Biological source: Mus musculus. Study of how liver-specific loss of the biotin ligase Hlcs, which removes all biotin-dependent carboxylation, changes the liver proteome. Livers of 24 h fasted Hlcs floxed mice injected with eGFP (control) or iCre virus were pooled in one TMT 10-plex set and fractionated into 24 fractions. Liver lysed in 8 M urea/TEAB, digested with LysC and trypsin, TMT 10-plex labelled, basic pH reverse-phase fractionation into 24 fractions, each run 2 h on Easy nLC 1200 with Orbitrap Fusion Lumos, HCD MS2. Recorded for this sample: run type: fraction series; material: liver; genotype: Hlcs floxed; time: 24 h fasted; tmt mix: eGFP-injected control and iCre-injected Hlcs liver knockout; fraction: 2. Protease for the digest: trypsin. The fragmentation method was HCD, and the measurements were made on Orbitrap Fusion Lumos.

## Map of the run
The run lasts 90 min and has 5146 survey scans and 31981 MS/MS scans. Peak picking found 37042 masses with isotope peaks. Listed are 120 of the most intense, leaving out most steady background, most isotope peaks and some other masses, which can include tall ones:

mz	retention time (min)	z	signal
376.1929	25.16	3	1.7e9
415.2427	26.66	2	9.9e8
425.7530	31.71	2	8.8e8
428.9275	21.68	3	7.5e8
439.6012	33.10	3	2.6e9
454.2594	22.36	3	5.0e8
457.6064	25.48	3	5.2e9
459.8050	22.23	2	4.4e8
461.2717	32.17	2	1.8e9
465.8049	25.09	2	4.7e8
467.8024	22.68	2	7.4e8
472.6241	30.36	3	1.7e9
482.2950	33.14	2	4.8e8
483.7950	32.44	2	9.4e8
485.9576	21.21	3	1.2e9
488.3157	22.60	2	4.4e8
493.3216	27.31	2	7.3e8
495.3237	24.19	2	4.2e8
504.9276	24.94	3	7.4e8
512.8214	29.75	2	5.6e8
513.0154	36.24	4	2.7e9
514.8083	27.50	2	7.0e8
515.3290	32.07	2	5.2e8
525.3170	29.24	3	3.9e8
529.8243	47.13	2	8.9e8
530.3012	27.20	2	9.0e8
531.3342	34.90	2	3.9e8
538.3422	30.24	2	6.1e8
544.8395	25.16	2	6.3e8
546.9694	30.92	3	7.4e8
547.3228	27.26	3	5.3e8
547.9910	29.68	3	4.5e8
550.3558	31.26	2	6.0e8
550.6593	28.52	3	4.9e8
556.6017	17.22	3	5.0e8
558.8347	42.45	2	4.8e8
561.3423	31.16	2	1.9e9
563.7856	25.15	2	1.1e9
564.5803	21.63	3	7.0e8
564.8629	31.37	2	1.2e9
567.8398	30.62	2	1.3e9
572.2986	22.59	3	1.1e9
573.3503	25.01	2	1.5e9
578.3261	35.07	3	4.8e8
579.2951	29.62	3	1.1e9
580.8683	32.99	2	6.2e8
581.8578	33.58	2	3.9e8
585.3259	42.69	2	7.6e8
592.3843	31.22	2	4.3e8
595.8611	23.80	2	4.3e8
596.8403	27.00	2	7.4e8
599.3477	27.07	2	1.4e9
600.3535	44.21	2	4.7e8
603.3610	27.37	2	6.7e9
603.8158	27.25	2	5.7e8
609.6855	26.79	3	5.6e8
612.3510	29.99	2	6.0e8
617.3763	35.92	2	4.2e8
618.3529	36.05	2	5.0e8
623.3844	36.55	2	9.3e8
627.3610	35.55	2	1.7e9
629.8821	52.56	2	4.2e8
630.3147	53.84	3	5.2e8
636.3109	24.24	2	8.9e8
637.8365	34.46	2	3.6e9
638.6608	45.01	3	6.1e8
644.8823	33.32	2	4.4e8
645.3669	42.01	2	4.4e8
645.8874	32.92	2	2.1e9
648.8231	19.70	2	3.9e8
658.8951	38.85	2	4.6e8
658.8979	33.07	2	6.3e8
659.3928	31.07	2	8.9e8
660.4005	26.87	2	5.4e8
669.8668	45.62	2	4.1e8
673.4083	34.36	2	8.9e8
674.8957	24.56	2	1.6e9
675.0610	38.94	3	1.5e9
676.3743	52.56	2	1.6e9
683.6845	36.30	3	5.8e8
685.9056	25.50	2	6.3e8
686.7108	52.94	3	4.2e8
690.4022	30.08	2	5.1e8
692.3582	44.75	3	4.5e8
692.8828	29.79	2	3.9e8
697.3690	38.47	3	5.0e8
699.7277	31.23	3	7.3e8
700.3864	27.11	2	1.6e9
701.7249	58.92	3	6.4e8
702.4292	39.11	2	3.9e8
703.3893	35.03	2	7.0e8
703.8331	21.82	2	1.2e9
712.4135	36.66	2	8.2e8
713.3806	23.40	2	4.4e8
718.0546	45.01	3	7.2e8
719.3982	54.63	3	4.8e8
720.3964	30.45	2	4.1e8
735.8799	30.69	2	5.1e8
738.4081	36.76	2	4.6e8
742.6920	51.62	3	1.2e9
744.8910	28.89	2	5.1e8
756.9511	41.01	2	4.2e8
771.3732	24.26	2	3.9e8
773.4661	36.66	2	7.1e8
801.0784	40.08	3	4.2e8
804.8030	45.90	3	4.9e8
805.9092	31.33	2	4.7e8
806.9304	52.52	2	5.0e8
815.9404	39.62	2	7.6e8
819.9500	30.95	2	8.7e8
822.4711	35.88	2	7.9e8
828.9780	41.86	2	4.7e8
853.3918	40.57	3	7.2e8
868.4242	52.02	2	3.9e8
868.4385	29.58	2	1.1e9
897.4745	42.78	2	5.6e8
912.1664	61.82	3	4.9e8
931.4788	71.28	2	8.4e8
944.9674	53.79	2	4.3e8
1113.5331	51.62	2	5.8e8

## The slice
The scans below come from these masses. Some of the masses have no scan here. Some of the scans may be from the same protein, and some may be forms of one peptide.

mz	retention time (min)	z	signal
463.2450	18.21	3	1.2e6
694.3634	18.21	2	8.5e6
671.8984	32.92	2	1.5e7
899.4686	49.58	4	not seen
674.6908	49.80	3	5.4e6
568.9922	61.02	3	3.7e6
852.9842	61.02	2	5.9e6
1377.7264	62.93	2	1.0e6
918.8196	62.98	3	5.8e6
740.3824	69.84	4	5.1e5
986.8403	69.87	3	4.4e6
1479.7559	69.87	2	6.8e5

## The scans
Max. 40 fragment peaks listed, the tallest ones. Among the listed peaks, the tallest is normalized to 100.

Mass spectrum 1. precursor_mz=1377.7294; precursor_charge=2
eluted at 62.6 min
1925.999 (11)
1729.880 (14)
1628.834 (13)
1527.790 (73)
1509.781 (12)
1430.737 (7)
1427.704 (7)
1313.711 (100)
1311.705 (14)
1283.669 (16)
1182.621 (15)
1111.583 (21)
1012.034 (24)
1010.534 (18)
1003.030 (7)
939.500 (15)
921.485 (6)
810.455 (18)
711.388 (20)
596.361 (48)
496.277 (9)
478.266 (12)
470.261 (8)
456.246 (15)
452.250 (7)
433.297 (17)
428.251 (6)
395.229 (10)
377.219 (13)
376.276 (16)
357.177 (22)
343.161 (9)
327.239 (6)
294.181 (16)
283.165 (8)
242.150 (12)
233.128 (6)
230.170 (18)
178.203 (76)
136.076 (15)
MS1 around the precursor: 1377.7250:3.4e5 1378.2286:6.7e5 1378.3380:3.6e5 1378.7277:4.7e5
Assigned peaks: 376.28 y1 | 433.30 y2 | 596.36 y3 | 711.39 y4 | 810.46 y5 | 939.50 y6 | 1010.53 y7 | 1111.58 y8 | 1182.62 y9 | 1283.67 y10 | 1430.74 y11 | 1527.79 y12 | 1628.83 y13 | 1729.88 y14 | 1926.00 y16 | 1012.03 y17++ | 456.25 b5 | 921.49 y6-H2O | 1509.78 y12-H2O | 1003.03 y17-H2O++ | 428.25 a5 | 242.15 IAG internal | 294.18 PPV internal | 357.18 DIAG internal | 395.23 PPVT internal | 496.28 PPVTT internal | 136.08 immonium Y | 230.17 whole tag
Best match: VDIAGIYPPVTTPFTATAEVDYGK[+229.1629]
Reliability: 99%
Other contenders: nothing close
Protein: 4-hydroxy-2-oxoglutarate aldolase, mitochondrial (Hoga1, Q9DCU9)

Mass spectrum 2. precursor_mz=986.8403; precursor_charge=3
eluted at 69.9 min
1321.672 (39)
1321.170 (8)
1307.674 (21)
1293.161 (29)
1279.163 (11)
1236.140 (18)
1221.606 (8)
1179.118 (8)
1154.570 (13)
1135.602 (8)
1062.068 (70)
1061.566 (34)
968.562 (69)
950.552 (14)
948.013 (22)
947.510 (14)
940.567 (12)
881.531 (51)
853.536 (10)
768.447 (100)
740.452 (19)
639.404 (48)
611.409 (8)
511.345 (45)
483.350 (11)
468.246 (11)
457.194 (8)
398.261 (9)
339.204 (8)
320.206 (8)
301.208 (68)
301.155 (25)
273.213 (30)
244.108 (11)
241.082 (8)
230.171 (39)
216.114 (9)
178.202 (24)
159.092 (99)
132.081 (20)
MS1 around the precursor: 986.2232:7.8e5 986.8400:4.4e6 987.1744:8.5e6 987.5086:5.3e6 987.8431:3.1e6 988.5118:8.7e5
Assigned peaks: 1221.61 y10 | 301.21 b1 | 398.26 b2 | 511.35 b3 | 639.40 b4 | 768.45 b5 | 881.53 b6 | 968.56 b7 | 947.51 b15++ | 1061.57 b17++ | 1321.17 b22++ | 950.55 b7-H2O | 273.21 a1 | 483.35 a3 | 611.41 a4 | 740.45 a5 | 853.54 a6 | 940.57 a7 | 216.11 GW-CO internal | 244.11 GW internal | 339.20 PLQ internal | 457.19 PTEE internal | 468.25 PLQE internal | 159.09 immonium W | 230.17 whole tag | 948.01 b15++ 13C | 1062.07 b17++ 13C
Best match: [+229.1629]-APLQELSPTEEEALRLDFSNNGWL
Reliability: 90%
Other contenders: nothing close
Protein: 4-hydroxy-2-oxoglutarate aldolase, mitochondrial (Hoga1, Q9DCU9)

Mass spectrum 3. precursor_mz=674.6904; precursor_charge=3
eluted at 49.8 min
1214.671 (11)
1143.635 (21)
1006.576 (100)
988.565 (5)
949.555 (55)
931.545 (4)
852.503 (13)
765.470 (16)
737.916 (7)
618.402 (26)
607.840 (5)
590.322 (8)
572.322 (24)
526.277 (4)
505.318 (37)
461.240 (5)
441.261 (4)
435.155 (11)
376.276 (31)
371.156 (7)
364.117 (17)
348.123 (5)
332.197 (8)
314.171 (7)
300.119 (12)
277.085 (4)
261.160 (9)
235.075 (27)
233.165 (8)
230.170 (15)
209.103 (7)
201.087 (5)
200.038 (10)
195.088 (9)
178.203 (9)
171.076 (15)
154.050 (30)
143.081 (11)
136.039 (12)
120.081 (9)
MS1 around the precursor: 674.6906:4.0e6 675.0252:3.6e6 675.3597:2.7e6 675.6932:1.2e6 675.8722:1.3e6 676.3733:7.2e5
Assigned peaks: 376.28 y1 | 505.32 y2 | 618.40 y3 | 765.47 y4 | 852.50 y5 | 949.56 y6 | 1006.58 y7 | 1143.64 y8 | 572.32 y8++ | 1214.67 y9 | 607.84 y9++ | 737.92 y11++ | 235.08 b2 | 364.12 b3 | 435.16 b4 | 931.55 y6-H2O | 988.57 y7-H2O | 171.08 b2-CH4SO | 300.12 b3-CH4SO | 371.16 b4-CH4SO | 195.09 HG internal | 201.09 EA internal | 209.10 AH internal | 233.17 IF-CO internal | 261.16 IF internal | 277.09 M[+15.9949]E internal | 314.17 EAI internal | 332.20 AIF internal | 348.12 M[+15.9949]EA internal | 461.24 EAIF internal | 120.08 immonium F | 230.17 whole tag
Best match: SM[+15.9949]EAIFLAHGPSFIEK[+229.1629]
Reliability: 99%
Other contenders: nothing close
Protein: Ectonucleotide pyrophosphatase/phosphodiesterase family member 3 (Enpp3, Q6DYE8)

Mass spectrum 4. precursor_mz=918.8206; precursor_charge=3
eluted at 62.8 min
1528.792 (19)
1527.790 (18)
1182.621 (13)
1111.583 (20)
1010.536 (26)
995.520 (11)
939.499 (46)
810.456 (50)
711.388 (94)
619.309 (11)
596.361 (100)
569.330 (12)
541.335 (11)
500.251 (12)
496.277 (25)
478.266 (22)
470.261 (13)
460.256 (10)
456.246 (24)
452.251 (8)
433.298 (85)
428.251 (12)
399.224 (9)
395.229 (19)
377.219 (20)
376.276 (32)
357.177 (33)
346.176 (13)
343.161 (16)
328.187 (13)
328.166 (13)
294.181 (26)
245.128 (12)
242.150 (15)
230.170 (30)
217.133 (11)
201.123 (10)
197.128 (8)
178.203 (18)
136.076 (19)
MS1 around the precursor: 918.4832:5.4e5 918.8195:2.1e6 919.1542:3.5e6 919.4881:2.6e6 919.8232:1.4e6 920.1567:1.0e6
The same neutral mass as scan 1, in a different charge state and at about the same time. Recurring here: that scan's y3, y4, y5, y6, y7, y8, y9 and y12.
Assigned peaks: 376.28 y1 | 433.30 y2 | 596.36 y3 | 711.39 y4 | 810.46 y5 | 939.50 y6 | 1010.54 y7 | 1111.58 y8 | 1182.62 y9 | 1527.79 y12 | 328.19 b3 | 399.22 b4 | 456.25 b5 | 569.33 b6 | 428.25 a5 | 541.34 a6 | 197.13 PV internal | 201.12 VT internal | 217.13 PF-CO internal | 242.15 IAG internal | 245.13 PF internal | 294.18 PPV internal | 328.17 TPF-H2O internal | 346.18 TPF internal | 357.18 DIAG internal | 395.23 PPVT internal | 496.28 PPVTT internal | 136.08 immonium Y | 230.17 whole tag | 1528.79 y12 13C
Best match: VDIAGIYPPVTTPFTATAEVDYGK[+229.1629]
Reliability: 99%
Other contenders: nothing close
Protein: 4-hydroxy-2-oxoglutarate aldolase, mitochondrial (Hoga1, Q9DCU9)

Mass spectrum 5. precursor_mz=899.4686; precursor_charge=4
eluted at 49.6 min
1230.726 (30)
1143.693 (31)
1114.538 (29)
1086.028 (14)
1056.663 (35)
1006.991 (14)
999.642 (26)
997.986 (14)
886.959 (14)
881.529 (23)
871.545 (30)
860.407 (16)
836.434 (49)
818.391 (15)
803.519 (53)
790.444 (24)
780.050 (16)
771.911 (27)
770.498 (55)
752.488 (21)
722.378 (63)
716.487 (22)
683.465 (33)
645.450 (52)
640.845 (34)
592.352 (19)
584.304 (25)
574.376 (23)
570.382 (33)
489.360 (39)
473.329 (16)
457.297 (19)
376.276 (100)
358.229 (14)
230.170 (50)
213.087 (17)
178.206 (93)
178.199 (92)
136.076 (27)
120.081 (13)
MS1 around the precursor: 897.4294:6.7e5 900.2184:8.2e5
Assigned peaks: 376.28 y1 | 489.36 y2 | 645.45 y4 | 716.49 y5 | 803.52 y6 | 999.64 y8 | 1056.66 y9 | 1143.69 y10 | 1230.73 y11 | 584.30 b8++ | 640.85 b9++ | 722.38 b10++ | 771.91 b11++ | 836.43 b12++ | 1006.99 b15++ | 1086.03 b17++ | 1114.54 b18++ | 997.99 b15-H2O++ | 213.09 PD internal | 120.08 immonium F | 136.08 immonium Y | 230.17 whole tag
Best match: [+229.1629]-ADRPSFYTIYVEEPDSAGHSSGPVSAGVIK[+229.1629]
Reliability: 99%
Other contenders: nothing close
Protein: Ectonucleotide pyrophosphatase/phosphodiesterase family member 3 (Enpp3, Q6DYE8)

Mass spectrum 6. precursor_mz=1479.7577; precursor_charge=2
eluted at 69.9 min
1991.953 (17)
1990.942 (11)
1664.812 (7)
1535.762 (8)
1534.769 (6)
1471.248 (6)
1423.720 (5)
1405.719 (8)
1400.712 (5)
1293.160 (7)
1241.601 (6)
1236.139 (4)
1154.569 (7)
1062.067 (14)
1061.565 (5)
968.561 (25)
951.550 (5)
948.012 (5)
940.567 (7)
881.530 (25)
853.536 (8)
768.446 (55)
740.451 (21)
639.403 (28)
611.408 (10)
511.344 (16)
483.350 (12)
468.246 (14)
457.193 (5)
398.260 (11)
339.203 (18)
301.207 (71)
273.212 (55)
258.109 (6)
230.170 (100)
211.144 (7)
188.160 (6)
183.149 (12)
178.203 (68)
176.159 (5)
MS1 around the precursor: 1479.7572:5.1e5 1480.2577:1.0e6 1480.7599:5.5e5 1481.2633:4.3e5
Same neutral mass as scan 2, at another charge and at about the same time. The peaks in common include scan 2's b1, b2, b3, b4, b5, b6, b7 and b17++.
Assigned peaks: 1405.72 y12 | 1534.77 y13 | 1990.94 y17 | 301.21 b1 | 398.26 b2 | 511.34 b3 | 639.40 b4 | 768.45 b5 | 881.53 b6 | 968.56 b7 | 1061.57 b17++ | 273.21 a1 | 483.35 a3 | 611.41 a4 | 740.45 a5 | 853.54 a6 | 940.57 a7 | 1471.25 precursor-NH3++ | 183.15 PL-CO internal | 211.14 PL internal | 258.11 QE internal | 339.20 PLQ internal | 457.19 PTEE internal | 468.25 PLQE internal | 230.17 whole tag | 1535.76 y13 13C | 1991.95 y17 13C
Best match: [+229.1629]-APLQELSPTEEEALRLDFSNNGWL
Reliability: 90%
Other contenders: nothing close
Protein: 4-hydroxy-2-oxoglutarate aldolase, mitochondrial (Hoga1, Q9DCU9)

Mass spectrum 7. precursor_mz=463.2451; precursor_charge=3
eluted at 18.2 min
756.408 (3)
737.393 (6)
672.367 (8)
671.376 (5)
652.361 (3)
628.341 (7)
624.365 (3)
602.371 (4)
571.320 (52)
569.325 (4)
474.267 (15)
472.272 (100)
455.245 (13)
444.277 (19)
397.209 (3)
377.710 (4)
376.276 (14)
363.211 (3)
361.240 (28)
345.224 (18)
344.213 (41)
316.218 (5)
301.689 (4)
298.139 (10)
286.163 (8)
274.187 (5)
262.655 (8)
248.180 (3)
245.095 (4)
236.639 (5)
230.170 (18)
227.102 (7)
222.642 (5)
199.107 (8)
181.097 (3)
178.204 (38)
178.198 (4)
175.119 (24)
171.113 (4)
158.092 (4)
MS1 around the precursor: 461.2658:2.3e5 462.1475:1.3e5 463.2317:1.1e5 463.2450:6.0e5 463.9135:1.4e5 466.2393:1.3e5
Assigned peaks: 175.12 y1 | 274.19 y2 | 345.22 y3 | 474.27 y4 | 571.32 y5 | 286.16 y5++ | 672.37 y6 | 344.21 b1 | 472.27 b2 | 569.33 b3 | 158.09 y1-NH3 | 455.25 b2-NH3 | 652.36 b4-CH4SO | 316.22 a1 | 444.28 a2 | 171.11 AV internal | 181.10 TP-H2O internal | 199.11 TP internal | 227.10 PE internal | 245.10 PM[+15.9949] internal | 298.14 PEA internal | 397.21 PEAV internal | 230.17 whole tag
Best match: [+229.1629]-NQPM[+15.9949]TPEAVR
Reliability: 99%
Other contenders: nothing close
Protein: Peroxisomal multifunctional enzyme type 2 (Hsd17b4, P51660)

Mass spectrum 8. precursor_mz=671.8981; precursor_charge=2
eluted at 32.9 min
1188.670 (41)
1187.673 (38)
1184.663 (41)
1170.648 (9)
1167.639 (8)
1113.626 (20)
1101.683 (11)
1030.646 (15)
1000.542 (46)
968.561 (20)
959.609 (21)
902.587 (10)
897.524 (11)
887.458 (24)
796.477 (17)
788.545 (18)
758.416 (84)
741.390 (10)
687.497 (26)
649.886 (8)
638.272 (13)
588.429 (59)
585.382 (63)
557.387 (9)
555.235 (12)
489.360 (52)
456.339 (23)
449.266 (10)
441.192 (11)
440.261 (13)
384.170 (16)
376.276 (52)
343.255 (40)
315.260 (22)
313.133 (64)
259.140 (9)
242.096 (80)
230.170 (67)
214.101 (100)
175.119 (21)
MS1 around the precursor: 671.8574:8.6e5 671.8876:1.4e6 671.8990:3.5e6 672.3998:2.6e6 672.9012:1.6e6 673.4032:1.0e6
Assigned peaks: 175.12 y1 | 758.42 y7 | 887.46 y8 | 1000.54 y9 | 343.26 b1 | 456.34 b2 | 585.38 b3 | 796.48 b5 | 897.52 b6 | 968.56 b7 | 259.14 y2-NH3 | 741.39 y7-NH3 | 315.26 a1 | 557.39 a3 | 230.17 whole tag
Best match: [+229.1629]-LIEPNTAVTR
Reliability: 99%
Other contenders: nothing close
Protein: 4-hydroxy-2-oxoglutarate aldolase, mitochondrial (Hoga1, Q9DCU9)

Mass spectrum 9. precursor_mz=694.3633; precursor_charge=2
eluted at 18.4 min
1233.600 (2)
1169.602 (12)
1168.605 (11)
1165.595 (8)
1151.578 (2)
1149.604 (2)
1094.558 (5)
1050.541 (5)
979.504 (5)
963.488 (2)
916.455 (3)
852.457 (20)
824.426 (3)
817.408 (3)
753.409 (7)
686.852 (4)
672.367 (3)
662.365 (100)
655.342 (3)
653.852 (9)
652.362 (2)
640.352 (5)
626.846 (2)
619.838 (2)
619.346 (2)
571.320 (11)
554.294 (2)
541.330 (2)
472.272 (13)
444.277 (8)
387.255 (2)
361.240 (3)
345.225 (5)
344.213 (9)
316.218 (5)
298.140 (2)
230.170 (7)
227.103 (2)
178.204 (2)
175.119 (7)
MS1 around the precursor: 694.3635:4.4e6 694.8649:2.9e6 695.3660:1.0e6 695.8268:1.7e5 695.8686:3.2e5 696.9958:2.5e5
Same neutral mass as scan 7, at another charge and at about the same time. Shared peaks include scan 7's b1, b2, y1, y3, y5 and y6.
Assigned peaks: 175.12 y1 | 345.23 y3 | 571.32 y5 | 672.37 y6 | 916.46 y8 | 344.21 b1 | 472.27 b2 | 817.41 b5 | 554.29 y5-NH3 | 655.34 y6-NH3 | 852.46 y8-CH4SO | 652.36 b4-CH4SO | 753.41 b5-CH4SO | 979.50 b7-CH4SO | 1050.54 b8-CH4SO | 1149.60 b9-CH4SO | 316.22 a1 | 444.28 a2 | 541.33 a3 | 662.37 precursor-CH4SO++ | 298.14 PEA internal | 230.17 whole tag
Best match: [+229.1629]-NQPM[+15.9949]TPEAVR
Reliability: 99%
Other contenders: nothing close
Protein: Peroxisomal multifunctional enzyme type 2 (Hsd17b4, P51660)

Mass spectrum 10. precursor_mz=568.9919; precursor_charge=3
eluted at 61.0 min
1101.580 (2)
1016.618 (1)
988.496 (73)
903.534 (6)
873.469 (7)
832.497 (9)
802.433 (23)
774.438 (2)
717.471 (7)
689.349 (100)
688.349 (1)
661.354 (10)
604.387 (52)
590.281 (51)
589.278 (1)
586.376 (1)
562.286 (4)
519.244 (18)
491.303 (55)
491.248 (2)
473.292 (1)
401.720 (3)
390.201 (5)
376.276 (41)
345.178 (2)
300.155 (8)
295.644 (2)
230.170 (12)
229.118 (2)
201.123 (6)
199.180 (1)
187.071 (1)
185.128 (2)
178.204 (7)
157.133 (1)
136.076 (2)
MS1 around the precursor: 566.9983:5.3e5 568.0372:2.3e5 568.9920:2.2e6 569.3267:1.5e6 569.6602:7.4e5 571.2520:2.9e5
Assigned peaks: 376.28 y1 | 491.30 y2 | 604.39 y3 | 717.47 y4 | 832.50 y5 | 903.53 y6 | 1016.62 y7 | 390.20 b1 | 519.24 b2 | 590.28 b3 | 689.35 b4 | 802.43 b5 | 873.47 b6 | 988.50 b7 | 1101.58 b8 | 473.29 y2-H2O | 586.38 y3-H2O | 491.25 a2 | 562.29 a3 | 661.35 a4 | 774.44 a5 | 157.13 IA-CO internal | 185.13 IA internal | 187.07 AD internal | 201.12 DI-CO internal | 229.12 DI internal | 300.16 EAV internal | 230.17 whole tag
Best match: [+229.1629]-C[+57.0215]EAVIADILDK[+229.1629]
Reliability: 99%
Other contenders: nothing close
Protein: Peroxisomal multifunctional enzyme type 2 (Hsd17b4, P51660)

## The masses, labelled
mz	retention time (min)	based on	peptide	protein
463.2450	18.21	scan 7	[+229.1629]-NQPM[+15.9949]TPEAVR	Hsd17b4
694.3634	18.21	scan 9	[+229.1629]-NQPM[+15.9949]TPEAVR	Hsd17b4
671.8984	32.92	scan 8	[+229.1629]-LIEPNTAVTR	Hoga1
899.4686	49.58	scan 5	[+229.1629]-ADRPSFYTIYVEEPDSAGHSSGPVSAGVIK[+229.1629]	Enpp3
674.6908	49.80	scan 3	SM[+15.9949]EAIFLAHGPSFIEK[+229.1629]	Enpp3
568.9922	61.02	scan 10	[+229.1629]-C[+57.0215]EAVIADILDK[+229.1629]	Hsd17b4
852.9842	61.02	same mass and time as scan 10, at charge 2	[+229.1629]-C[+57.0215]EAVIADILDK[+229.1629]	Hsd17b4
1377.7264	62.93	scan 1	VDIAGIYPPVTTPFTATAEVDYGK[+229.1629]	Hoga1
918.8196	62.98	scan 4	VDIAGIYPPVTTPFTATAEVDYGK[+229.1629]	Hoga1
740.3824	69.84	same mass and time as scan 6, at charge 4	[+229.1629]-APLQELSPTEEEALRLDFSNNGWL	Hoga1
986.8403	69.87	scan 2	[+229.1629]-APLQELSPTEEEALRLDFSNNGWL	Hoga1
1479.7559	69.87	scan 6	[+229.1629]-APLQELSPTEEEALRLDFSNNGWL	Hoga1

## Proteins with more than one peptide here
- Scans 1, 2, 4, 6 and 8: 3 peptides of 4-hydroxy-2-oxoglutarate aldolase, mitochondrial (Hoga1, Q9DCU9). These scans cover residues 27-50, 266-275 and 298-321 of its 321 residues.
- Scans 3 and 5: 2 peptides of Ectonucleotide pyrophosphatase/phosphodiesterase family member 3 (Enpp3, Q6DYE8). These scans cover residues 311-340 and 490-505 of its 874 residues.
- Scans 7, 9 and 10: 2 peptides of Peroxisomal multifunctional enzyme type 2 (Hsd17b4, P51660). These scans cover residues 261-270 and 424-434 of its 735 residues.